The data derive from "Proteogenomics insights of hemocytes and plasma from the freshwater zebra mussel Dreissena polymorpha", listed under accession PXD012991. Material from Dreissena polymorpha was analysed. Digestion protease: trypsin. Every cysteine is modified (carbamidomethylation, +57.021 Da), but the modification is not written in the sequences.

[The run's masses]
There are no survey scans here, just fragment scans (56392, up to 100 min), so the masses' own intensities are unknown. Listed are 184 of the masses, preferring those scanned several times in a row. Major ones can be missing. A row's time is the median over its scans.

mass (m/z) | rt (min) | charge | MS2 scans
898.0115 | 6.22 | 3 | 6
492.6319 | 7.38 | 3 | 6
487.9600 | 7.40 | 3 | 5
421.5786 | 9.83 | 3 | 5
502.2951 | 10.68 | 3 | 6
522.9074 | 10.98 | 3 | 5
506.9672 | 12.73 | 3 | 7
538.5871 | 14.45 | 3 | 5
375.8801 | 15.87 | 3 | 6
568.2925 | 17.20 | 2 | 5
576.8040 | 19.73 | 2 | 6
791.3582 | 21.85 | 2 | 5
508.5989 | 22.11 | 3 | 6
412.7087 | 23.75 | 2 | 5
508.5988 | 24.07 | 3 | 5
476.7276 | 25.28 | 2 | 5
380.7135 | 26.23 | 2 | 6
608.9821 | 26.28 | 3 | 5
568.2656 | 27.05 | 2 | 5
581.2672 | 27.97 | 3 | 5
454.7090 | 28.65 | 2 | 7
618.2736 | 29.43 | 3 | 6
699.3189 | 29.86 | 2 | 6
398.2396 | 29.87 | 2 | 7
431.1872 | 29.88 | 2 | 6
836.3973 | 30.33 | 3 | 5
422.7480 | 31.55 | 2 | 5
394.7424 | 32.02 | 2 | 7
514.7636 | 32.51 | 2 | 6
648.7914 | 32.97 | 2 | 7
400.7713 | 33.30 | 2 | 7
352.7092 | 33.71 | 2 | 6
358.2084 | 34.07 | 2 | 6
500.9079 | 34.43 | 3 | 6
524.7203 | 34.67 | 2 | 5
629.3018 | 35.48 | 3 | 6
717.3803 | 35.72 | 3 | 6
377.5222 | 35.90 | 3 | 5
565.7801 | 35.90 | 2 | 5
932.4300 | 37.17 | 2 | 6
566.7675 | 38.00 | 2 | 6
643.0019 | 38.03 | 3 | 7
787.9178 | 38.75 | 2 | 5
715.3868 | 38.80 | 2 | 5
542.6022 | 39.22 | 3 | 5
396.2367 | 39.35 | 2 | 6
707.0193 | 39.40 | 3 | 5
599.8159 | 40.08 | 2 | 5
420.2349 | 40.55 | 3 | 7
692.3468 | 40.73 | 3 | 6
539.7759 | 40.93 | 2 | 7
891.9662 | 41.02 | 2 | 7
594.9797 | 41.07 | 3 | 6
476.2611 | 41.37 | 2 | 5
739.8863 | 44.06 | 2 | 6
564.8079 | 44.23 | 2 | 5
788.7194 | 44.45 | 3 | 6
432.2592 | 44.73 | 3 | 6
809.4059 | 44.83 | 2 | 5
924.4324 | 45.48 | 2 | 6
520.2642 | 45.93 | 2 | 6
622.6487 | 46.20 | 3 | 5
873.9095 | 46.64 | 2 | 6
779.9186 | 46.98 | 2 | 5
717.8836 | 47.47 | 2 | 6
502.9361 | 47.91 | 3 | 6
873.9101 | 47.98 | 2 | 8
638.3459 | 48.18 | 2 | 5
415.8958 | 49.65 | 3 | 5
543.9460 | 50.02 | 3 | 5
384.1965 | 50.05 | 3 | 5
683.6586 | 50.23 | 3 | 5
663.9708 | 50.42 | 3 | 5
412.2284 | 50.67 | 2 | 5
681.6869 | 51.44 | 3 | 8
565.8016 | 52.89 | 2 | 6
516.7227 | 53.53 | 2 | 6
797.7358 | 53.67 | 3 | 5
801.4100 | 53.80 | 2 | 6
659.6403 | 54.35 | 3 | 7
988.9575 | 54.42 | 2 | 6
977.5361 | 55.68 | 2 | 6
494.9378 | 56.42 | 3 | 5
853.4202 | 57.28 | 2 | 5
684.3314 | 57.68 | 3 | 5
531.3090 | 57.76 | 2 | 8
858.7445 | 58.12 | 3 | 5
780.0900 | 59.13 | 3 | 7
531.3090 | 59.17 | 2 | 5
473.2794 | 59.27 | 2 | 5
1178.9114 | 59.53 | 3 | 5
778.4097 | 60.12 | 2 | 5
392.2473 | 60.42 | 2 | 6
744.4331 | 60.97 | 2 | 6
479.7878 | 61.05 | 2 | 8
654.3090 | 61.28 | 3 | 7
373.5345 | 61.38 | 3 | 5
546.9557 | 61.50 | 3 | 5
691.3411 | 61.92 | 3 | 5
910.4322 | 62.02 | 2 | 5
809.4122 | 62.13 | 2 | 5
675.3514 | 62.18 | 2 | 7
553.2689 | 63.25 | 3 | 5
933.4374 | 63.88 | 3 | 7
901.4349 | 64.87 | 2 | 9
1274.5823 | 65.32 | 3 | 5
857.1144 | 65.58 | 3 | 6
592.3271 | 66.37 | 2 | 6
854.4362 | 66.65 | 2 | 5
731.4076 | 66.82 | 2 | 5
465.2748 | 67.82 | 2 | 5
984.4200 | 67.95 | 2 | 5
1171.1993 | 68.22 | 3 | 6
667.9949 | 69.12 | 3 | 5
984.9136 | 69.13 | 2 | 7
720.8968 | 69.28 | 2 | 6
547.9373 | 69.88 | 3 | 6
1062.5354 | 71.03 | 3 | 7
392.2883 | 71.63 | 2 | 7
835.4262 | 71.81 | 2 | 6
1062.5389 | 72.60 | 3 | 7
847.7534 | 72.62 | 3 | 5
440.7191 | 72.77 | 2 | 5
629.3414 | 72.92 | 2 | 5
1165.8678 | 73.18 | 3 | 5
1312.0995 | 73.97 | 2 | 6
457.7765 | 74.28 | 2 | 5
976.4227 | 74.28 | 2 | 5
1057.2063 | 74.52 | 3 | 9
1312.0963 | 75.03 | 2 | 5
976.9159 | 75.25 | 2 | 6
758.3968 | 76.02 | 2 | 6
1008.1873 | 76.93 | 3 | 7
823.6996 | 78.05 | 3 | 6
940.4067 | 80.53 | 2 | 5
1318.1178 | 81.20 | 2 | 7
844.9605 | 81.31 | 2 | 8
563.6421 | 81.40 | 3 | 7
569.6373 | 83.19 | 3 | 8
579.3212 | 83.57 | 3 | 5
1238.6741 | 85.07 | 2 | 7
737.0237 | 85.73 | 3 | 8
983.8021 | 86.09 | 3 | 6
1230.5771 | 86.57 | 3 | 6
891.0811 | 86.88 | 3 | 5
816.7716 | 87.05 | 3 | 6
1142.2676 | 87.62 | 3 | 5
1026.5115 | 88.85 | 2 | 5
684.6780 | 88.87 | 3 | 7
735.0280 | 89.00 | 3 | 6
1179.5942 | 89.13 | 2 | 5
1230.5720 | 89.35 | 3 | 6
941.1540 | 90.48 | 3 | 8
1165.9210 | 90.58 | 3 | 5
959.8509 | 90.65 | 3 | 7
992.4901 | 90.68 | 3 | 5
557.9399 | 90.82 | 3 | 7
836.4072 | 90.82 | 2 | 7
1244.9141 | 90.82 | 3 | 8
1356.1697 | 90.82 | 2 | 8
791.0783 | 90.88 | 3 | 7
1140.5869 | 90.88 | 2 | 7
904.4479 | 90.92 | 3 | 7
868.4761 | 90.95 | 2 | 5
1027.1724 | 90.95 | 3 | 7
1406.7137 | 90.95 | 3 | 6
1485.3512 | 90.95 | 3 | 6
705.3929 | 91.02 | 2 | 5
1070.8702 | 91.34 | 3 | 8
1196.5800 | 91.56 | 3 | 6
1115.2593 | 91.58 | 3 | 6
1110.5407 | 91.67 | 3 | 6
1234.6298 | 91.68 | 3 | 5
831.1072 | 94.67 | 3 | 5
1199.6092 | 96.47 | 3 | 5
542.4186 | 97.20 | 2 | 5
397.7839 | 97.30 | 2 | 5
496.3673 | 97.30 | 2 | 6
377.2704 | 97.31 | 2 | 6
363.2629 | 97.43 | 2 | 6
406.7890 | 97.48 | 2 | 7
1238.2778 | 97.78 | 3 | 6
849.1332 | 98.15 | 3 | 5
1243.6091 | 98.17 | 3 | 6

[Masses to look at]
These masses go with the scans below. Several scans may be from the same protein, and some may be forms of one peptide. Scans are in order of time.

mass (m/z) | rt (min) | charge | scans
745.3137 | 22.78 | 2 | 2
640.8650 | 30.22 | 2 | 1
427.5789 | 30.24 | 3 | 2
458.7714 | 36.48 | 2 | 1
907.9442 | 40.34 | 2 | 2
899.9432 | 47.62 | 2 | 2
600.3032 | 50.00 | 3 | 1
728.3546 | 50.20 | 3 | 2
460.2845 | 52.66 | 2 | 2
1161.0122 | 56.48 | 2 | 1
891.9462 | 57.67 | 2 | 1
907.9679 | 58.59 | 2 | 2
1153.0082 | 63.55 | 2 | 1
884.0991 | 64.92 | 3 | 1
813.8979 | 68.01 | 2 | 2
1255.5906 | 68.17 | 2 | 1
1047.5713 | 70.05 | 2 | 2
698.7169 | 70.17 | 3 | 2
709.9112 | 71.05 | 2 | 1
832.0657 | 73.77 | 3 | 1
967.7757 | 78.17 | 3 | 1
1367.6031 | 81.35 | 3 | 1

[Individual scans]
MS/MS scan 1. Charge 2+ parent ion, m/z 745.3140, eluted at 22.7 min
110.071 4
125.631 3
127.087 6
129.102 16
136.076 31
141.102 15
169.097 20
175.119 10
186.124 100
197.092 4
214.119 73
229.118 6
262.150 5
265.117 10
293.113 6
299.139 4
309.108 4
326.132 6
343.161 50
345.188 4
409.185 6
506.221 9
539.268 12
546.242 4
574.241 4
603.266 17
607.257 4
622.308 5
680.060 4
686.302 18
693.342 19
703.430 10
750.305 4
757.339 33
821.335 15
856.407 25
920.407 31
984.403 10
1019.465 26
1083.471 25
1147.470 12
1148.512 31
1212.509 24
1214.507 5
First choice: NVEYYAM(ox)GHM(ox)SR 99%
Protein: Glucosylceramidase (DPMN_085471, A0A9D4BLY6)
Marked peaks: a2 (186.124); b2 (214.119); b3 (343.161); y7-CH4SO (757.339); y8-CH4SO (920.407); immonium Y (136.076); y9-CH4SO (1083.471); y10-CH4SO (1212.509); y6-CH4SO (686.302); y5 (603.266); y7 (821.335); y5-CH4SO (539.268); y9 (1147.470); y8 (984.403); y1 (175.119); internal-EY-CO (265.117); b4 (506.221); b3-NH3 (326.132); y3 (409.185); internal-EY (293.113); internal-VE (229.118); y2 (262.150); b2-NH3 (197.092); y4 (546.242); immonium H (110.071); y9 2+ (574.241); y6 (750.305); y3-CH4SO (345.188)

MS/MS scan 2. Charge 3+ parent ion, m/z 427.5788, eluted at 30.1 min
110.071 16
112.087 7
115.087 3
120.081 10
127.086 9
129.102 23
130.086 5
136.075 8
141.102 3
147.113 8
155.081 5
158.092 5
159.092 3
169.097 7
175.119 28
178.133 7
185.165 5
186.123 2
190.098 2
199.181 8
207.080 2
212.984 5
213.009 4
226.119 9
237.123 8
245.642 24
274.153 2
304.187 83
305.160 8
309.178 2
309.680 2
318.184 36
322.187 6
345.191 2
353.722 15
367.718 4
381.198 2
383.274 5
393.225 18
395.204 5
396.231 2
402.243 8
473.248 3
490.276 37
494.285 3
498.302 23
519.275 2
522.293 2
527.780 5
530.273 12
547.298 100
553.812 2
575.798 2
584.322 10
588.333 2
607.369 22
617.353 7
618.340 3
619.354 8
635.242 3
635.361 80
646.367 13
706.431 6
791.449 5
First choice: LIRDHVGPAFR 99%
Protein: Glucosylceramidase (DPMN_085471, A0A9D4BLY6)
Marked peaks: y5 (547.298); b5 (635.361); y4 (490.276); b5 2+ (318.184); y1 (175.119); y4 2+ (245.642); b4 (498.302); a5 (607.369); y3 (393.225); immonium H (110.071); y6 (646.367); y5-NH3 (530.273); y10 2+ (584.322); immonium F (120.081); internal-GPA (226.119); internal-GP-CO (127.086); a2 (199.181); y2-NH3 (305.160); b5-H2O (617.353); internal-PA (169.097); immonium R-NH3 (112.087); y2 (322.187); internal-GP (155.081); y9 2+ (527.780); y1-NH3 (158.092); b7 (791.449); b3 (383.274); b6 2+ (367.718); y4-NH3 (473.248); b5-NH3 (618.340); internal-PA-CO (141.102); b7 2+ (396.231); b10 2+ (553.812); y5 2+ (274.153); b5-H2O 2+ (309.178)

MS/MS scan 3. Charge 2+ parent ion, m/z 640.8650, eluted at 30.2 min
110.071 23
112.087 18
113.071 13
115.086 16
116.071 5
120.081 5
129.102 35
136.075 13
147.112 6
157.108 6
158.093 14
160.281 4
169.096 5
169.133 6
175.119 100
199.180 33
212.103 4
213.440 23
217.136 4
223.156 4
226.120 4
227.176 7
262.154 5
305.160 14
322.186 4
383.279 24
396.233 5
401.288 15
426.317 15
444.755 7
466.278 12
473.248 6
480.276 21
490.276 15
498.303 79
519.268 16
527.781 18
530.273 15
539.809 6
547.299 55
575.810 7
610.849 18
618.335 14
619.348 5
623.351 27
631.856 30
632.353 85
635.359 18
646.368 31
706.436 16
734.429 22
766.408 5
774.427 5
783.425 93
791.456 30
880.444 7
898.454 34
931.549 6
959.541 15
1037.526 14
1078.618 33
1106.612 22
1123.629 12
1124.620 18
The same neutral mass as scan 2, in a different charge state and at about the same time. Recurring here: scan 2's b7, b7 2+, y1, y2, y4, y5, y6 and y9 2+.
First choice: LIRDHVGPAFR 99%
Protein: Glucosylceramidase (DPMN_085471, A0A9D4BLY6)
Marked peaks: y1 (175.119); y7 (783.425); precursor-NH3 2+ (632.353); b4 (498.303); y5 (547.299); y8 (898.454); a10 (1078.618); a2 (199.180); y6 (646.368); precursor-H2O 2+ (631.856); b7 (791.456); b3 (383.279); immonium H (110.071); b10 (1106.612); b6 (734.429); b9 2+ (480.276); b5 (635.359); y9 2+ (527.781); immonium R-NH3 (112.087); a6 (706.436); y9-NH3 2+ (519.268); b9 (959.541); y5-NH3 (530.273); y4 (490.276); y9-NH3 (1037.526); y1-NH3 (158.093); y2-NH3 (305.160); b5-NH3 (618.335); y10-NH3 2+ (575.810); y8-H2O (880.444); b8 2+ (444.755); b2 (227.176); y4-NH3 (473.248); a9 (931.549); y1-H2O (157.108); immonium F (120.081); b7 2+ (396.233); internal-PA (169.096); y7-NH3 (766.408); b7-NH3 (774.427); internal-GPA (226.120); y2 (322.186)

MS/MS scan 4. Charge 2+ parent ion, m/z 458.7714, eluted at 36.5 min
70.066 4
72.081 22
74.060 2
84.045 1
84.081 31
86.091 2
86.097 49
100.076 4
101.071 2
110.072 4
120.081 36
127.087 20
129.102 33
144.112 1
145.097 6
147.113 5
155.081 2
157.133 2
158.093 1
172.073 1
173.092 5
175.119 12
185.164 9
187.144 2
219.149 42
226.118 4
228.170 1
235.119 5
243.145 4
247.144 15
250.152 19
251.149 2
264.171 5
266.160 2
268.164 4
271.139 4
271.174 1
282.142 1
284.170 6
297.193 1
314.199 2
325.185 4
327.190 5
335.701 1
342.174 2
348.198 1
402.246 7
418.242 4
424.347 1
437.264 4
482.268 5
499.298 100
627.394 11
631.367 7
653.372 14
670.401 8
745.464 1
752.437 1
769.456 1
First choice: FVK(carb)PGAVR 90%
Protein: Glucosylceramidase (DPMN_085471, A0A9D4BLY6)
Marked peaks: y5 (499.298); a2 (219.149); immonium F (120.081); immonium V (72.081); internal-PG-CO (127.087); y5 2+ (250.152); b2 (247.144); y6-NH3 (653.372); y1 (175.119); y6 (670.401); y4 (402.246); y6-NH3 2+ (327.190); y5-NH3 (482.268); b3 (418.242); internal-PGA (226.118); immonium P (70.066); internal-PGAV (325.185); internal-PG (155.081); y7-NH3 (752.437); y7 (769.456); internal-VK(carb) (271.174); y6 2+ (335.701); y1-NH3 (158.093)

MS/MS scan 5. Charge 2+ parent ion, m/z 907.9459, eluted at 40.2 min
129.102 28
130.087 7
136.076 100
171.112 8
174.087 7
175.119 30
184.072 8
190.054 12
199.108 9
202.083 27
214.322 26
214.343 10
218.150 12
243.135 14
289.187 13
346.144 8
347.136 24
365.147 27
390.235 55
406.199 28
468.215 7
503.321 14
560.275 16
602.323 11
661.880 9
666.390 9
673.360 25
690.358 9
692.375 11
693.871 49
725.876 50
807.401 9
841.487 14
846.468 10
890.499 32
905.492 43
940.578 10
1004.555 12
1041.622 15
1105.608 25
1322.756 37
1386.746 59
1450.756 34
First choice: NSYPTM(ox)TVNVELM(ox)KR 99%
Protein: Glucosylceramidase (DPMN_085471, A0A9D4BLY6)
Marked peaks: immonium Y (136.076); y12-CH4SO (1386.746); y12 2+ (725.876); y7 (905.492); y12 (1450.756); y1 (175.119); b2 (202.083); b3 (365.147); y9 (1105.608); b3-H2O (347.136); y7-CH4SO (841.487); internal-EL (243.135); y8 (1004.555); y5 (692.375); internal-PT (199.108); y13 2+ (807.401); internal-PTM(ox) (346.144); internal-PT-CO (171.112); b2-H2O (184.072); a2 (174.087)

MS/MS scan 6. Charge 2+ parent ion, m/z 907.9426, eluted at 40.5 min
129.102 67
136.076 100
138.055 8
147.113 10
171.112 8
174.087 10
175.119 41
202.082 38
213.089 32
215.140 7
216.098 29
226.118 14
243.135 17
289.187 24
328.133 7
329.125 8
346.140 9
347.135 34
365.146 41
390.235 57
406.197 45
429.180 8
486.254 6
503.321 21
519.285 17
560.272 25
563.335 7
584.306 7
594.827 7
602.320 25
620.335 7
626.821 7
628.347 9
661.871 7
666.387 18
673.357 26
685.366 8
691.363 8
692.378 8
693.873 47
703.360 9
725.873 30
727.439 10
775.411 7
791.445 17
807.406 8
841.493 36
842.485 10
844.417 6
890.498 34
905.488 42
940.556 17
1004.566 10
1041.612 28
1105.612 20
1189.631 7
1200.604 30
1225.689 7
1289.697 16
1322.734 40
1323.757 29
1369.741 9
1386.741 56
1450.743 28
The same precursor as scan 5 and at about the same time. Recurring here: that scan's y1, y5, y7, y8, y9, y12, y12 2+ and y13 2+.
First choice: NSYPTM(ox)TVNVELM(ox)KR 99%
Protein: Glucosylceramidase (DPMN_085471, A0A9D4BLY6)
Marked peaks: immonium Y (136.076); y12-CH4SO (1386.741); y12-CH4SO 2+ (693.873); y7 (905.488); y1 (175.119); b3 (365.146); b2 (202.082); y7-CH4SO (841.493); b3-H2O (347.135); y12 2+ (725.873); y12 (1450.743); y9-CH4SO (1041.612); y9 (1105.612); y8-CH4SO (940.556); y6 (791.445); y11-CH4SO (1289.697); y8 (1004.566); a2 (174.087); y13 2+ (807.406); y5 (692.378); y4 (563.335); y13-CH4SO 2+ (775.411); y10-CH4SO 2+ (594.827); y10 2+ (626.821)

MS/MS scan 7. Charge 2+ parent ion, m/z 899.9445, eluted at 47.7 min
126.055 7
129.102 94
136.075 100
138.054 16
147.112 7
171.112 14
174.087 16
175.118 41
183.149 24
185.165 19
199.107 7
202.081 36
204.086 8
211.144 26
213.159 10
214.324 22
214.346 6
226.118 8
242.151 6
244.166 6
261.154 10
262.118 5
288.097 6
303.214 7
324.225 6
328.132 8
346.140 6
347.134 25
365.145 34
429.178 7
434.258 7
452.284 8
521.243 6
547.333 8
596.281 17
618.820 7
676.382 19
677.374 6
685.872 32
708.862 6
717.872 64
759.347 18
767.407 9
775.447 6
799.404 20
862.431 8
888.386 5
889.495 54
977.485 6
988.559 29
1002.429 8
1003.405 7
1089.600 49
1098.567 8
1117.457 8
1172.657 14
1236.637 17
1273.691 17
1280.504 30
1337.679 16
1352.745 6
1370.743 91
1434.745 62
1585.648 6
Against scan 6, this peptide measures about 16.00 Da lighter. Recurring here: that scan's b2, b3 and y1. Shifted by that mass: scan 6's y4 to 547.333, y5 to 676.382, y6 to 775.447, y7 to 889.495, y8 to 988.559.
First choice: NSYPTM(ox)TVNVELMKR 99%
Protein: Glucosylceramidase (DPMN_085471, A0A9D4BLY6)
Marked peaks: immonium Y (136.075); y12-CH4SO (1370.743); y12 2+ (717.872); y12 (1434.745); y7 (889.495); y9 (1089.600); y1 (175.118); b2 (202.081); b3 (365.145); y12-CH4SO 2+ (685.872); y8 (988.559); b3-H2O (347.134); y13 2+ (799.404); y5 (676.382); y11-CH4SO (1273.691); y10 (1236.637); a2 (174.087); y11 (1337.679); internal-PT-CO (171.112); y13-CH4SO 2+ (767.407); y4 (547.333); internal-PTM(ox)-H2O (328.132); y3 (434.258); internal-PT (199.107); y10 2+ (618.820); y2 (303.214); y12-H2O 2+ (708.862); internal-PTM(ox) (346.140); y6 (775.447)

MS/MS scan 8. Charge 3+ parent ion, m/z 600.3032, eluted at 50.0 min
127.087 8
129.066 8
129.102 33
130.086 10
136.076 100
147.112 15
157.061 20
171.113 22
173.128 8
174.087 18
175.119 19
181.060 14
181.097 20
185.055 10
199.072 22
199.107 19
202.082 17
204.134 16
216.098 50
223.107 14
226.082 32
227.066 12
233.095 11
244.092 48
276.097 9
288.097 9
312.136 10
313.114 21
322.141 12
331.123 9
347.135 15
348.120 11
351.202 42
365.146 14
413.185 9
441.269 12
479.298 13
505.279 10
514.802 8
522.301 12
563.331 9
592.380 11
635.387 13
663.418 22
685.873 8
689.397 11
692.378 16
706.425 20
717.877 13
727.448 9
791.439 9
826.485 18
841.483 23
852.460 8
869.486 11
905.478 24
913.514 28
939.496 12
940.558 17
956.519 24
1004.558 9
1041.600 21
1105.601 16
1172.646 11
Same neutral mass as scan 7, at another charge, but 2 min later. A modification may sit on another residue here, which would move the fragments between the two sites. The peaks in common include that scan's b2, b3, y1 and y12 2+.
First choice: NSYPTMTVNVELM(ox)KR 90%
Protein: Glucosylceramidase (DPMN_085471, A0A9D4BLY6)
Marked peaks: immonium Y (136.076); y9-CH4SO (1041.600); y1 (175.119); a2 (174.087); b2 (202.082); y8-CH4SO (940.558); y9 (1105.601); y5 (692.378); b3-H2O (347.135); b3 (365.146); y12 2+ (717.877); b3-NH3 (348.120); y10-CH4SO (1172.646); b2-NH3 (185.055); y6 (791.439); y8 (1004.558); y6-CH4SO (727.448); y4 (563.331); y12-CH4SO 2+ (685.873)

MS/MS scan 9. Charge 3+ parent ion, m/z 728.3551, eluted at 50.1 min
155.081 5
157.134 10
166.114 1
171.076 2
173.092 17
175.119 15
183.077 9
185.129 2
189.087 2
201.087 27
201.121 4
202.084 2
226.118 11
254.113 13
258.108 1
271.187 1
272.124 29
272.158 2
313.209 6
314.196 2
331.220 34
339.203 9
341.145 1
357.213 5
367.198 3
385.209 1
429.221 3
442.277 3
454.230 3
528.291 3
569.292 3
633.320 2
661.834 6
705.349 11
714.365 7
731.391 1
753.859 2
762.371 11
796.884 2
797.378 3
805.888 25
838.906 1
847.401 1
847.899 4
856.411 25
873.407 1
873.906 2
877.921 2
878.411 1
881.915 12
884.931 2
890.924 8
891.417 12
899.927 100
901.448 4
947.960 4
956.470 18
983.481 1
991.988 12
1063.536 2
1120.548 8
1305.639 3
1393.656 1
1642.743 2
First choice: EAAISTSNSGQGYSVWVDRR 99%
Protein: Glucosylceramidase (DPMN_085471, A0A9D4BLY6)
Marked peaks: y16 2+ (899.927); y2 (331.220); b3 (272.124); b2 (201.087); y14 2+ (805.888); y15 2+ (856.411); y17 2+ (956.470); a2 (173.092); y1 (175.119); b3-H2O (254.113); y18 2+ (991.988); y16-NH3 2+ (891.417); y13 2+ (762.371); y12 2+ (705.349); internal-AI-CO (157.134); b2-H2O (183.077); y16-H2O 2+ (890.924); y9-NH3 (1120.548); y5-NH3 (714.365); y2-H2O (313.209); y11 2+ (661.834); a4 (357.213); y15-NH3 2+ (847.899); y17-NH3 2+ (947.960); y3-NH3 (429.221); b5-H2O (454.230); b4-H2O (367.198); y11-NH3 (1305.639); y14-NH3 2+ (797.378); y9 2+ (569.292); y4-NH3 (528.291); internal-SN (202.084); internal-ST (189.087); internal-AI (185.129); y2-NH3 (314.196); internal-ST-H2O (171.076); y8-NH3 (1063.536); y13-NH3 2+ (753.859); y14-H2O 2+ (796.884); y10 2+ (633.320); y18-NH3 2+ (983.481); b4 (385.209); y15-H2O 2+ (847.401); y5 (731.391); y2 2+ (166.114)

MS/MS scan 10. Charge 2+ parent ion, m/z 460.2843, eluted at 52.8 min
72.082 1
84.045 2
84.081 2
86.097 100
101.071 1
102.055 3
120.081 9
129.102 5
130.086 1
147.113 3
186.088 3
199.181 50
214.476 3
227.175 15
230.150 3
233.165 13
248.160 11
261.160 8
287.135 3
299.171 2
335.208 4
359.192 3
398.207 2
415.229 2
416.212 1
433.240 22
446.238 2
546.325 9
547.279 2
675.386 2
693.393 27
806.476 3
First choice: IIFIGQTK 80%; LIFIGQTK 15%
I/L variants: identical fragment masses.
Protein: Glucosylceramidase (DPMN_085471, A0A9D4BLY6)
Marked peaks for the leading candidate: immonium L/I (86.097); a2 (199.181); y6 (693.393); y4 (433.240); b2 (227.175); internal-IF-CO (233.165); y2 (248.160); immonium F (120.081); y5 (546.325); internal-IF (261.160); y1-H2O (129.102); y7 (806.476); internal-GQ (186.088); y1 (147.113); internal-GQT (287.135); y2-H2O (230.150); y3-NH3 (359.192); y6-H2O (675.386); internal-IGQ (299.171); immonium K-NH3 (84.081); internal-FIGQ (446.238); immonium Q-NH3 (84.045); y4-H2O (415.229); immonium Q (101.071); y1-NH3 (130.086); y4-NH3 (416.212)

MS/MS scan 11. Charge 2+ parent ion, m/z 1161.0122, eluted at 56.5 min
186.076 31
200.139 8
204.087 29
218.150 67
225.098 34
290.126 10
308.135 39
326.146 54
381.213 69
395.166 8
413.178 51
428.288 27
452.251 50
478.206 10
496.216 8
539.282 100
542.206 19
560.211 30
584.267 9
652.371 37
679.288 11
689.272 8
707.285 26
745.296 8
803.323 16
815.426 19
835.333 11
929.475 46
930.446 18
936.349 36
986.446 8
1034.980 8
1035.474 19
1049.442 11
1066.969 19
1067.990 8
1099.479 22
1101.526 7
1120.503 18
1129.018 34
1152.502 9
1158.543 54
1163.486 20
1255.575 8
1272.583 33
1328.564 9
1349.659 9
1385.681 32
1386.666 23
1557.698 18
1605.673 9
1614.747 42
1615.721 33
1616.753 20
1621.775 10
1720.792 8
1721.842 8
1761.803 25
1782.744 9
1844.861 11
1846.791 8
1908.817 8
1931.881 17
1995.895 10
First choice: TSHSM(ox)FGGDLNGGDNYLSAYAK 99%
Protein: Glucosylceramidase (DPMN_085471, A0A9D4BLY6)
Marked peaks: y5 (539.282); y3 (381.213); y2 (218.150); y11 (1158.543); b3 (326.146); b4 (413.178); y4 (452.251); y8 (929.475); y16 (1614.747); b3-H2O (308.135); y6 (652.371); b9 (936.349); internal-SH (225.098); precursor-CH4SO 2+ (1129.018); y12 (1272.583); y13 (1385.681); b5 (560.211); b6 (707.285); y17 (1761.803); b11-CH4SO (1099.479); b11 (1163.486); b5-H2O (542.206); y7 (815.426); y20 2+ (1066.969); y15 (1557.698); y19-CH4SO (1931.881); b8-H2O (803.323); b10 (1049.442); b16 2+ (835.333); a6 (679.288); y19 (1995.895); precursor-NH3 2+ (1152.502); b17 (1782.744); b4-H2O (395.166); b6-H2O (689.272); y2-H2O (200.139); b5-CH4SO (496.216); y18 (1908.817); b15-NH3 2+ (745.296); y12-NH3 (1255.575); y10 (1101.526)

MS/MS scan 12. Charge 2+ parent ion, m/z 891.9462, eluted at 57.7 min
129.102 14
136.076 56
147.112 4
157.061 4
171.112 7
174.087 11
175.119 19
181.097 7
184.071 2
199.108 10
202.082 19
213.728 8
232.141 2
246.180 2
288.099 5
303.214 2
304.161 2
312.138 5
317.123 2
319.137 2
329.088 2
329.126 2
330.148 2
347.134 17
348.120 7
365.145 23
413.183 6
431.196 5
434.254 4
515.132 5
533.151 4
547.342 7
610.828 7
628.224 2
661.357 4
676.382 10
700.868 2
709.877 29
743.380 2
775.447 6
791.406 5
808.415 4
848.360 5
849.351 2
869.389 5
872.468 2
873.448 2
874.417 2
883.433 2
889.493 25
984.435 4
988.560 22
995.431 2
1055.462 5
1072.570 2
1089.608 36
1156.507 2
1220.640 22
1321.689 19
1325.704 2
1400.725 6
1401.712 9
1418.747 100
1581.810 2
Compared with scan 7, this peptide measures about 16.00 Da lighter. Recurring here: scan 7's y2, y3, y4, y5, y6, y7, y8 and y9. Moved by the same mass, divided by the ion's charge: that scan's y10 to 1220.640, y10 2+ to 610.828, y11 to 1321.689, y12 to 1418.747, y12 2+ to 709.877.
First choice: NSYPTMTVNVELMKR 99%
Protein: Glucosylceramidase (DPMN_085471, A0A9D4BLY6)
Marked peaks: y12 (1418.747); immonium Y (136.076); y9 (1089.608); y12 2+ (709.877); y7 (889.493); b3 (365.145); y10 (1220.640); y8 (988.560); b2 (202.082); y11 (1321.689); y1 (175.119); b3-H2O (347.134); a2 (174.087); y5 (676.382); internal-PT (199.108); y12-NH3 (1401.712); y4 (547.342); internal-PT-CO (171.112); y10 2+ (610.828); b3-NH3 (348.120); internal-PT-H2O (181.097); y6 (775.447); y12-H2O (1400.725); internal-PTM-H2O (312.138); internal-PTMT (431.196); y13 2+ (791.406); y3 (434.254); y11 2+ (661.357); precursor-NH3 2+ (883.433); y13 (1581.810); y12-H2O 2+ (700.868); b2-H2O (184.071); y2 (303.214); y7-NH3 (872.468); internal-PTM (330.148)

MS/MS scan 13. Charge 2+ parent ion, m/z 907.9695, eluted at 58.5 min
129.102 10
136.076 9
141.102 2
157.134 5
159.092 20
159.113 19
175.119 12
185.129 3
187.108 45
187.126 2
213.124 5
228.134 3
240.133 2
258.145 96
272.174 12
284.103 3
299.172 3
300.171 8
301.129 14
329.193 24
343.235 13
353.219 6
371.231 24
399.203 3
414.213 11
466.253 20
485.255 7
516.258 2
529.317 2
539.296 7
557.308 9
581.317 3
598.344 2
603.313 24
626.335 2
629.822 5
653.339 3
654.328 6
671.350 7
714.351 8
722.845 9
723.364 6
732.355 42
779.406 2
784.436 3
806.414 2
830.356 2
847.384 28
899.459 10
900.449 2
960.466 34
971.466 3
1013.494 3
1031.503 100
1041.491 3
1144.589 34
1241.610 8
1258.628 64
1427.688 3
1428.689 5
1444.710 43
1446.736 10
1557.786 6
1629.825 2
First choice: SVALWNIALDEHHGPR 99%
Protein: Glucosylceramidase (DPMN_085471, A0A9D4BLY6)
Marked peaks: y9 (1031.503); b3 (258.145); y11 (1258.628); b2 (187.108); y12 (1444.710); y6 (732.355); y10 (1144.589); y8 (960.466); y7 (847.384); y3 (329.193); b4 (371.231); y5 (603.313); immonium W (159.092); y4 (466.253); a2 (159.113); internal-WN (301.129); a4 (343.235); y1 (175.119); y2 (272.174); internal-LWN (414.213); precursor-NH3 2+ (899.459); b5 (557.308); internal-LW (300.171); y6-H2O (714.351); y11-NH3 (1241.610); b5-H2O (539.296); internal-ALWN (485.255); b6 (671.350); b4-H2O (353.219); b6-NH3 (654.328); y13 (1557.786); y11 2+ (629.822); internal-AL-CO (157.134); y12-NH3 isotope (1428.689); y12-NH3 (1427.688); internal-AL (185.129); internal-NI (228.134); y9-H2O (1013.494); b6-H2O (653.339); internal-NIA (299.172); b7 (784.436); y9 2+ (516.258); y13 2+ (779.406); a5 (529.317); b3-H2O (240.133); y7-NH3 (830.356); y14-NH3 2+ (806.414)

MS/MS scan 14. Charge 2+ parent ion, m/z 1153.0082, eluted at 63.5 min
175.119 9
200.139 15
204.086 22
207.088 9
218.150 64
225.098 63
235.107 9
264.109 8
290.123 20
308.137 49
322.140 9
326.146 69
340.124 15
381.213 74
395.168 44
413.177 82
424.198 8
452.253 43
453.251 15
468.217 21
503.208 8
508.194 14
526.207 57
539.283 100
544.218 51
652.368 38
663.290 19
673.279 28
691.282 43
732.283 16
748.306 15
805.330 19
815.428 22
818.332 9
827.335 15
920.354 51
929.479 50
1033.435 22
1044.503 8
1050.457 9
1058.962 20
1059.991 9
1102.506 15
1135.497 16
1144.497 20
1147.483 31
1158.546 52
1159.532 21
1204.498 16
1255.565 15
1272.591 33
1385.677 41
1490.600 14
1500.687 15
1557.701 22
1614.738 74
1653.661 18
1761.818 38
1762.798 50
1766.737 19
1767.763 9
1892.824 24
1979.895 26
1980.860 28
Against scan 11, the neutral mass is about 16.01 Da lighter. Recurring here: scan 11's y7, y8, y11, y12, y13, y15, y16 and y17. Moved by the same mass, divided by the ion's charge: scan 11's b6 to 691.282, b9 to 920.354, b10 to 1033.435, b11 to 1147.483, b16 2+ to 827.335.
First choice: TSHSMFGGDLNGGDNYLSAYAK 99%
Protein: Glucosylceramidase (DPMN_085471, A0A9D4BLY6)
Marked peaks: y5 (539.283); b4 (413.177); y3 (381.213); y16 (1614.738); b3 (326.146); y2 (218.150); internal-SH (225.098); b5-H2O (526.207); y11 (1158.546); b5 (544.218); b9 (920.354); y8 (929.479); b3-H2O (308.137); b4-H2O (395.168); b6 (691.282); y4 (452.253); y13 (1385.677); y17 (1761.818); y6 (652.368); y12 (1272.591); b11 (1147.483); b6-H2O (673.279); y19 (1979.895); y18 (1892.824); y15 (1557.701); b10 (1033.435); y7 (815.428); precursor-NH3 2+ (1144.497); y20 2+ (1058.962); a6 (663.290); b8 (805.330); b17 (1766.737); b16 (1653.661); b12 (1204.498); y12-NH3 (1255.565); y14 (1500.687); b7 (748.306); y2-H2O (200.139); b16 2+ (827.335); y21 2+ (1102.506); b15 (1490.600); y20-NH3 2+ (1050.457); internal-AY (235.107); internal-SH-H2O (207.088); internal-SAY (322.140); b16-H2O 2+ (818.332); internal-HSMF (503.208); y9 (1044.503)

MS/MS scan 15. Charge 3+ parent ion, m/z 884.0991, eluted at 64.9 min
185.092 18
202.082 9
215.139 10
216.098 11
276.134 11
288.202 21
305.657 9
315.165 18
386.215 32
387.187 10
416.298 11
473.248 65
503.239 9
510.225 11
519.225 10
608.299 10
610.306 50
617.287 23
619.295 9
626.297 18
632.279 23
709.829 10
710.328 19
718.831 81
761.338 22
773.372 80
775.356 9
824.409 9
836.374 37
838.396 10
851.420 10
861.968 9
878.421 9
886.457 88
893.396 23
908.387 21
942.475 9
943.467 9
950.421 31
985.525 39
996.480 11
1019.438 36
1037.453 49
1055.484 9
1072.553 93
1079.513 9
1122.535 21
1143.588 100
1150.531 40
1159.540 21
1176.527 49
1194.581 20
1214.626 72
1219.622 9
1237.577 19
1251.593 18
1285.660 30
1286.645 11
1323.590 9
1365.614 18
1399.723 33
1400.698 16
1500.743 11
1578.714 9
First choice: RQSMEGFGGSLTNAAASVIYHSPNR 99%
Protein: Glucosylceramidase (DPMN_085471, A0A9D4BLY6)
Marked peaks: y10 (1143.588); y9 (1072.553); y7 (886.457); b14 2+ (718.831); y6 (773.372); y11 (1214.626); y4 (473.248); y5 (610.306); b10 (1037.453); b11 (1150.531); y8 (985.525); b7 (836.374); b10-H2O (1019.438); y13 (1399.723); y3 (386.215); b9 (950.421); y12 (1285.660); b8 (893.396); b5 (632.279); b12-H2O 2+ (617.287); a11 (1122.535); b14-NH3 2+ (710.328); b13 (1365.614); b12 2+ (626.297); internal-GGSL (315.165); b12 (1251.593); internal-SP (185.092); b10-H2O 2+ (510.225); internal-QS (216.098); y14 (1500.743); internal-LT (215.139); b14-H2O 2+ (709.829); y6 2+ (387.187); b10 2+ (519.225); y5 2+ (305.657); b16 (1578.714); b4 (503.239); precursor-NH3 3+ (878.421); internal-GGS (202.082)

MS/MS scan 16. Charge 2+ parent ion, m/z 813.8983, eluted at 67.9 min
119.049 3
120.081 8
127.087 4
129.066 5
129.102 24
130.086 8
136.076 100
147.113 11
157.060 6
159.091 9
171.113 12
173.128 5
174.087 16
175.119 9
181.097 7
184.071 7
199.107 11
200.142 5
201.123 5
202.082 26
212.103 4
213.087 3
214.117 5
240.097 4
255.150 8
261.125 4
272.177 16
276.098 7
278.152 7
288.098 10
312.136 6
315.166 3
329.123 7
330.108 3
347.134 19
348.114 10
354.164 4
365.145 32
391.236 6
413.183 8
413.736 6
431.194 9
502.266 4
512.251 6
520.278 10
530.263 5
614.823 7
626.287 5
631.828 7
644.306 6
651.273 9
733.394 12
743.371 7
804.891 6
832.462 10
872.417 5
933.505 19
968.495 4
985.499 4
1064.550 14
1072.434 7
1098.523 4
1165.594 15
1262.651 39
Relative to scan 12, the neutral mass is about 156.10 Da lighter. Recurring here: scan 12's b2 and b3. Shifted by that mass: scan 12's y2 to 147.113 (y1 here), y3 to 278.152 (y2 here), y4 to 391.236 (y3 here), y5 to 520.278 (y4 here), y7 to 733.394 (y6 here).
First choice: NSYPTMTVNVELMK 99%
Protein: Glucosylceramidase (DPMN_085471, A0A9D4BLY6)
Marked peaks: immonium Y (136.076); y11 (1262.651); b3 (365.145); b2 (202.082); y1-H2O (129.102); b3-H2O (347.134); y8 (933.505); a2 (174.087); y10 (1165.594); y9 (1064.550); y6 (733.394); internal-PT-CO (171.113); y1 (147.113); internal-PT (199.107); b3-NH3 (348.114); y4 (520.278); y7 (832.462); internal-PTMT (431.194); y1-NH3 (130.086); y2 (278.152); internal-PT-H2O (181.097); y11 2+ (631.828); b2-H2O (184.071); precursor-H2O 2+ (804.891); internal-PTMTVN (644.306); y3 (391.236); internal-TV-CO (173.128); internal-TV (201.123); internal-PTMTV (530.263); internal-VN (214.117); y4-H2O (502.266); y2-NH3 (261.125); internal-TVN (315.166)

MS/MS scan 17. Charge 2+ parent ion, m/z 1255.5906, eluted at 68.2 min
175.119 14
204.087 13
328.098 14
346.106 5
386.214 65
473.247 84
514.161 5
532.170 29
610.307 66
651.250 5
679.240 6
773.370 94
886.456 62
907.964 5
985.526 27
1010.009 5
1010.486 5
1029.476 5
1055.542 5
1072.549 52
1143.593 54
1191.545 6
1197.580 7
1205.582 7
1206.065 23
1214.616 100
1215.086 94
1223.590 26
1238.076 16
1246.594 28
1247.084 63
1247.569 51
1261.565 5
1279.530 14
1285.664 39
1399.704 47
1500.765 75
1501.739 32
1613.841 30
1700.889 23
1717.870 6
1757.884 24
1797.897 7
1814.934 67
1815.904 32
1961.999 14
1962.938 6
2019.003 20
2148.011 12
Against scan 15, the neutral mass is about 140.11 Da lighter. Recurring here: that scan's y7, y8, y9, y10, y11, y12, y13 and y14.
First choice: QSM(ox)EGFGGSLTNAAASVIYHSPNR 99%
Protein: Glucosylceramidase (DPMN_085471, A0A9D4BLY6)
Marked peaks: y11 (1214.616); y6 (773.370); y4 (473.247); y14 (1500.765); y18 (1814.934); y5 (610.307); y3 (386.214); precursor-NH3 2+ (1247.084); y7 (886.456); y10 (1143.593); y9 (1072.549); y13 (1399.704); y12 (1285.664); y15 (1613.841); b5-NH3 (532.170); precursor-H2O 2+ (1246.594); y8 (985.526); precursor-CH4SO 2+ (1223.590); y17 (1757.884); y16 (1700.889); y20 (2019.003); y1 (175.119); b13-NH3 (1279.530); y19 (1961.999); y18-NH3 (1797.897); y23 2+ (1191.545); b6-NH3 (679.240); b3-NH3 (346.106); y9-NH3 (1055.542); y20 2+ (1010.009); y18 2+ (907.964)

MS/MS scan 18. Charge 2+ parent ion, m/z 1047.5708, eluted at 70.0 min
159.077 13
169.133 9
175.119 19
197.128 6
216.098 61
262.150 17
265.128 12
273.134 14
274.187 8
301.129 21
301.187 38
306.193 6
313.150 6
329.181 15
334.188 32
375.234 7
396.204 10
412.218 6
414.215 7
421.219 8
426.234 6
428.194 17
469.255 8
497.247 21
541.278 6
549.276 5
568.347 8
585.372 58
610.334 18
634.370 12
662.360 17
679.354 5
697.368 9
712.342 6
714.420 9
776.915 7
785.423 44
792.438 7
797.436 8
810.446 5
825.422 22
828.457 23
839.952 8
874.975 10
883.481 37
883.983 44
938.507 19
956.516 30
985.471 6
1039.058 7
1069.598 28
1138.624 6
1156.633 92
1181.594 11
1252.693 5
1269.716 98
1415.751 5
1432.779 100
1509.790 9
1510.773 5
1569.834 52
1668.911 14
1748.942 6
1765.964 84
First choice: SAGIPVHYLSLQNEPLLSR 99%
Protein: Glucosylceramidase (DPMN_085471, A0A9D4BLY6)
Marked peaks: y12 (1432.779); y11 (1269.716); y10 (1156.633); y15 (1765.964); b3 (216.098); y5 (585.372); y13 (1569.834); y13 2+ (785.423); y15 2+ isotope (883.983); a4 (301.187); y15 2+ (883.481); internal-PVH (334.188); y8 (956.516); y9 (1069.598); y7 (828.457); b8 (825.422); internal-HY (301.129); internal-PVHY (497.247); b9 (938.507); y1 (175.119); internal-PVHYL (610.334); b7 (662.360); y2 (262.150); b4 (329.181); y14 (1668.911); internal-HY-CO (273.134); b2 (159.077); a7 (634.370); y15-NH3 2+ (874.975); y6 (714.420); internal-PVHYLS (697.368); internal-PV-CO (169.133); y5-NH3 (568.347); a8 (797.436); y13-NH3 2+ (776.915); internal-HYL (414.215); precursor-NH3 2+ (1039.058); y3 (375.234); b11 (1138.624); y15-NH3 (1748.942); internal-PV (197.128); b5 (426.234); y7-H2O (810.446); y11-NH3 (1252.693); y12-NH3 (1415.751)

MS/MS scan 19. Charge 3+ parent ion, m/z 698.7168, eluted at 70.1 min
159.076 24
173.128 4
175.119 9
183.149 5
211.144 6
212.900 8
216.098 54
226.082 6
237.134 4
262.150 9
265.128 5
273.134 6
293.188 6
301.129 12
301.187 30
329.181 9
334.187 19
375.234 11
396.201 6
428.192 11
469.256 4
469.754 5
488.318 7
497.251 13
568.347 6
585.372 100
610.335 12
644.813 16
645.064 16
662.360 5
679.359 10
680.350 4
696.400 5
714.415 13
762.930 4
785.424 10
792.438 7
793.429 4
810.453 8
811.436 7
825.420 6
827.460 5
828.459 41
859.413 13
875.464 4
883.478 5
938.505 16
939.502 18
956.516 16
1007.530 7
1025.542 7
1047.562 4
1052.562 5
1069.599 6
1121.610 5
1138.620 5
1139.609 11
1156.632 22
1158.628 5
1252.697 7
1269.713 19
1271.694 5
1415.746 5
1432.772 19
Same neutral mass as scan 18, at another charge and at about the same time. The peaks in common include that scan's y7, y8, y9, y10, y11, y12, y13 2+ and y15 2+.
First choice: SAGIPVHYLSLQNEPLLSR 99%
Protein: Glucosylceramidase (DPMN_085471, A0A9D4BLY6)
Marked peaks: y5 (585.372); b3 (216.098); y7 (828.459); a4 (301.187); b2 (159.076); y10 (1156.632); internal-PVH (334.187); y11 (1269.713); y12 (1432.772); b9 isotope (939.502); b9 (938.505); y8 (956.516); y6 (714.415); internal-PVHY (497.251); internal-PVHYL (610.335); internal-HY (301.129); y3 (375.234); y10-NH3 (1139.609); y13 2+ (785.424); y2 (262.150); b4 (329.181); y1 (175.119); y7-H2O (810.453); b10-H2O (1007.530); y4 (488.318); y7-NH3 (811.436); y11-NH3 (1252.697); b10 (1025.542); y9 (1069.599); internal-IP (211.144); y5 2+ (293.188); y5-NH3 (568.347); internal-HY-CO (273.134); b8 (825.420); y6-H2O (696.400); y12-NH3 (1415.746); internal-IP-CO (183.149); y9-NH3 (1052.562); b7 (662.360); y15 2+ (883.478); b9 2+ (469.754); b11 (1138.620); internal-VH (237.134); precursor 2+ (1047.562)

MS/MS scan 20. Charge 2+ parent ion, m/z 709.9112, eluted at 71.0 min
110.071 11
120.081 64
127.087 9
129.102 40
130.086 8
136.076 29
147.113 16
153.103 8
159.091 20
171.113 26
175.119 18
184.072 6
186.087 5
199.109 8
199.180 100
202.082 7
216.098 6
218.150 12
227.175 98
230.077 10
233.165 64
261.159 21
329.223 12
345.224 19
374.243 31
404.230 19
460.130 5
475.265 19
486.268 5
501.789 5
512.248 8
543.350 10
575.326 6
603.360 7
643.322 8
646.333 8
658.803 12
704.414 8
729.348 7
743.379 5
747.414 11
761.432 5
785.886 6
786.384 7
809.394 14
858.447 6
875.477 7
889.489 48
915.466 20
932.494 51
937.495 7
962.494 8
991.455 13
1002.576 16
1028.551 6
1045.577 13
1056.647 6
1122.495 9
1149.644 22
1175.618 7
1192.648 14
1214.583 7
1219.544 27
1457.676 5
First choice: IIFIGQTK(carb)AWAK 80%
Protein: Glucosylceramidase (DPMN_085471, A0A9D4BLY6), if the peptide is right
Marked peaks: a2 (199.180); b2 (227.175); internal-IF-CO (233.165); immonium F (120.081); y8 (932.494); y1-H2O (129.102); b3 (374.243); internal-IG (171.113); internal-IF (261.159); y8-NH3 (915.466); immonium W (159.091); y3 (404.230); y4 (475.265); y1 (147.113); y10 (1192.648); y9 (1045.577); y2 (218.150); y6 (747.414); y1-NH3 (130.086); y7 (875.477); y10-NH3 (1175.618); y9-NH3 (1028.551); y7-NH3 (858.447); internal-GQ (186.087)

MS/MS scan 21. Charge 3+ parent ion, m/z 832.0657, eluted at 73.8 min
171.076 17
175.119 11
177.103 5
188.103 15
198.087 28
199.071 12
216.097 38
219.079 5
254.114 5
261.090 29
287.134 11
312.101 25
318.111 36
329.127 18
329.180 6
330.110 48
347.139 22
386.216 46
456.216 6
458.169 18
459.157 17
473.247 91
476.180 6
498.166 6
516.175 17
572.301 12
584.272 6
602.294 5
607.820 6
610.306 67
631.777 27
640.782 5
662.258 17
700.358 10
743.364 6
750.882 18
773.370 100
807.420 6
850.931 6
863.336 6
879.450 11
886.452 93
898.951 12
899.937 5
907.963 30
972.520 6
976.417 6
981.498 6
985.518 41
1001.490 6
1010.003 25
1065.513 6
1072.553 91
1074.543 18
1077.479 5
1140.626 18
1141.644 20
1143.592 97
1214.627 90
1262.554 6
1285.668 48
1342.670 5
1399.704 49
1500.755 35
Compared with scan 17, the neutral mass is about 15.99 Da lighter. The peaks in common include that scan's y9, y10, y11, y12, y13, y14, y18 2+ and y20 2+.
First choice: QSMEGFGGSLTNAAASVIYHSPNR 99%
Protein: Glucosylceramidase (DPMN_085471, A0A9D4BLY6)
Marked peaks: y6 (773.370); y10 (1143.592); y7 (886.452); y4 (473.247); y9 (1072.553); y11 (1214.627); y5 (610.306); y13 (1399.704); b3-NH3 (330.110); y12 (1285.668); y3 (386.216); y8 (985.518); b2 (216.097); internal-MEG (318.111); y14 (1500.755); y18 2+ (907.963); internal-ME (261.090); b2-H2O (198.087); y20 2+ (1010.003); b3 (347.139); b3-H2O (329.127); b4-H2O (458.169); y14 2+ (750.882); b6-H2O (662.258); b5-NH3 (516.175); b4-NH3 (459.157); a2 (188.103); y10 2+ (572.301); b2-NH3 (199.071); y18-H2O 2+ (898.951); y17 2+ (879.450); y1 (175.119); internal-TNA (287.134); y13 2+ (700.358); b9-H2O (863.336); y11 2+ (607.820); y20-NH3 2+ (1001.490); b4 (476.180); y19 2+ (981.498); y4-NH3 (456.216); b13-H2O (1262.554); y16 2+ (850.931); y15 2+ (807.420); y21-H2O 2+ (1065.513); internal-LTN (329.180); b10-H2O (976.417); internal-SM (219.079); b11-H2O (1077.479)

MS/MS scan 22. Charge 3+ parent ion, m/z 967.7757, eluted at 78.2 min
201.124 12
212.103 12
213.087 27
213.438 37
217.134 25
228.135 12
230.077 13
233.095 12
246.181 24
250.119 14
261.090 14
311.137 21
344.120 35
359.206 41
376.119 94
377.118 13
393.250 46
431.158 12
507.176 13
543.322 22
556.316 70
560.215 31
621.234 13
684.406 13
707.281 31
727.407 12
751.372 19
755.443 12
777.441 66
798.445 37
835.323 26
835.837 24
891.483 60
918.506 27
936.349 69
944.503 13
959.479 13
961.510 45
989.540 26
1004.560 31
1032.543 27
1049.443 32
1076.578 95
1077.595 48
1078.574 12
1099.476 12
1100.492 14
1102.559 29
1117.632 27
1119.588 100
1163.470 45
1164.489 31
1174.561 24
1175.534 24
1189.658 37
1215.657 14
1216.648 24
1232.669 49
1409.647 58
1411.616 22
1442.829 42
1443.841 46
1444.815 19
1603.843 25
Against scan 11, this peptide measures about 580.30 Da heavier. Shared peaks include scan 11's b5, b6, b9, b10, b11 and b16 2+. Shifted by that mass: scan 11's y2 to 798.445 (y6 here), y3 to 961.510 (y7 here), y4 to 1032.543 (y8 here), y5 to 1119.588 (y9 here), y6 to 1232.669 (y10 here).
First choice: TSHSM(ox)FGGDLNGGDNYLSAYAK(carb)YFVK 90%
Protein: Glucosylceramidase (DPMN_085471, A0A9D4BLY6)
Marked peaks: y9 (1119.588); y4 (556.316); b9 (936.349); y10 (1232.669); y3 (393.250); y7 (961.510); b11 (1163.470); y6 (798.445); internal-NGGD (344.120); b10 (1049.443); b22-H2O 2+ (1164.489); b5 (560.215); b6 (707.281); y9-NH3 (1102.559); y8 (1032.543); b16 2+ (835.323); y2 (246.181); y10-NH3 (1215.657); internal-GGD (230.077); y7-NH3 (944.503); b11-CH4SO (1099.476); y5 (727.407)

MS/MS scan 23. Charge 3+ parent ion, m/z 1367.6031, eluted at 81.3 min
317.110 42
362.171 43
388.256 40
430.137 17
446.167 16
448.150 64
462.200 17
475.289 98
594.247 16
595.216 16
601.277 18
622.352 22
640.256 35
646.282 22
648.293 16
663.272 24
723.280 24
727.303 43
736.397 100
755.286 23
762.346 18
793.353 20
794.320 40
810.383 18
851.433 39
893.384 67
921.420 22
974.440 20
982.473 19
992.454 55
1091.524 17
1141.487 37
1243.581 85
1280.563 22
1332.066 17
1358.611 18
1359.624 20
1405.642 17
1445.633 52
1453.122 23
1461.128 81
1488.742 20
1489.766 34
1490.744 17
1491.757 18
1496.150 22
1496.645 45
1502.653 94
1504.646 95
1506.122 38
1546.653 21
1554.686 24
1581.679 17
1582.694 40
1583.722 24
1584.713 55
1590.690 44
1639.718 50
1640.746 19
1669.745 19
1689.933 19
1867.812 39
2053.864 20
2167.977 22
First choice: VVMGGSDFQAVSPYTYDDLWNNHGSDFNMDNFSIQK selected as M+2 99%
Protein: Glucosylceramidase (DPMN_085471, A0A9D4BLY6)
Marked peaks: y6 (736.397); y4 (475.289); y25 2+ (1504.646); y13 (1502.653); y10 (1243.581); y24 2+ (1461.128); b10 (992.454); y12 (1445.633); y14 (1639.718); y25-NH3 2+ isotope (1496.645); internal-PYT (362.171); internal-GGSD (317.110); y3 (388.256); y16 (1867.812); y7 (851.433); y19 2+ (1141.487); internal-PYTYDD (755.286); b7 (646.282); y21 2+ (1280.563); y5 (622.352); b9 (921.420); y25-NH3 2+ (1496.150); b8 (793.353); y11 isotope (1359.624); y17 (2053.864); b10-H2O (974.440); y8 (982.473); y11 (1358.611); internal-DFQA (462.200); b11 (1091.524)

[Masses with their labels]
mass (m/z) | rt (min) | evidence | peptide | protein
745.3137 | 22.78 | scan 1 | NVEYYAM(ox)GHM(ox)SR | Glucosylceramidase (A0A9D4BLY6)
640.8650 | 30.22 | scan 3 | LIRDHVGPAFR | Glucosylceramidase (A0A9D4BLY6)
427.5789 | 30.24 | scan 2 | LIRDHVGPAFR | Glucosylceramidase (A0A9D4BLY6)
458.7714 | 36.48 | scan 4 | FVK(carb)PGAVR | Glucosylceramidase (A0A9D4BLY6)
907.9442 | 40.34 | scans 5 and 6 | NSYPTM(ox)TVNVELM(ox)KR | Glucosylceramidase (A0A9D4BLY6)
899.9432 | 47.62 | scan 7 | NSYPTM(ox)TVNVELMKR | Glucosylceramidase (A0A9D4BLY6)
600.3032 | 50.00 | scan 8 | NSYPTMTVNVELM(ox)KR | Glucosylceramidase (A0A9D4BLY6)
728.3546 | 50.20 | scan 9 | EAAISTSNSGQGYSVWVDRR | Glucosylceramidase (A0A9D4BLY6)
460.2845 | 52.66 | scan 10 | IIFIGQTK (I or L uncertain) | Glucosylceramidase (A0A9D4BLY6)
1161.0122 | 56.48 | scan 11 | TSHSM(ox)FGGDLNGGDNYLSAYAK | Glucosylceramidase (A0A9D4BLY6)
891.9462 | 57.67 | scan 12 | NSYPTMTVNVELMKR | Glucosylceramidase (A0A9D4BLY6)
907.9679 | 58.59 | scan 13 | SVALWNIALDEHHGPR | Glucosylceramidase (A0A9D4BLY6)
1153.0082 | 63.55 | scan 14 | TSHSMFGGDLNGGDNYLSAYAK | Glucosylceramidase (A0A9D4BLY6)
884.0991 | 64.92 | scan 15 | RQSMEGFGGSLTNAAASVIYHSPNR | Glucosylceramidase (A0A9D4BLY6)
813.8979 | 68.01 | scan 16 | NSYPTMTVNVELMK | Glucosylceramidase (A0A9D4BLY6)
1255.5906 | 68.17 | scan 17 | QSM(ox)EGFGGSLTNAAASVIYHSPNR | Glucosylceramidase (A0A9D4BLY6)
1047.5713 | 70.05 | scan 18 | SAGIPVHYLSLQNEPLLSR | Glucosylceramidase (A0A9D4BLY6)
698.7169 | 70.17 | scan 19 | SAGIPVHYLSLQNEPLLSR | Glucosylceramidase (A0A9D4BLY6)
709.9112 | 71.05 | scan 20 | IIFIGQTK(carb)AWAK (uncertain) | Glucosylceramidase (A0A9D4BLY6), if the peptide is right
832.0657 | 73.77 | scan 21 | QSMEGFGGSLTNAAASVIYHSPNR | Glucosylceramidase (A0A9D4BLY6)
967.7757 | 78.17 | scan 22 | TSHSM(ox)FGGDLNGGDNYLSAYAK(carb)YFVK | Glucosylceramidase (A0A9D4BLY6)
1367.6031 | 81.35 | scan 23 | VVMGGSDFQAVSPYTYDDLWNNHGSDFNMDNFSIQK selected as M+2 | Glucosylceramidase (A0A9D4BLY6)

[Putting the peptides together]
- Scans 1, 2, 3, 4, 5, 6, 7, 8, 9, 10, 11, 12, 13, 14, 15, 16, 17, 18, 19, 21, 22 and 23: 14 peptides of Glucosylceramidase (DPMN_085471, A0A9D4BLY6). These scans cover residues 46-65, 68-92, 114-149, 183-208, 215-259, 344-351, 356-371 and 395-414 of its 430 residues. Scan 20 may belong here too.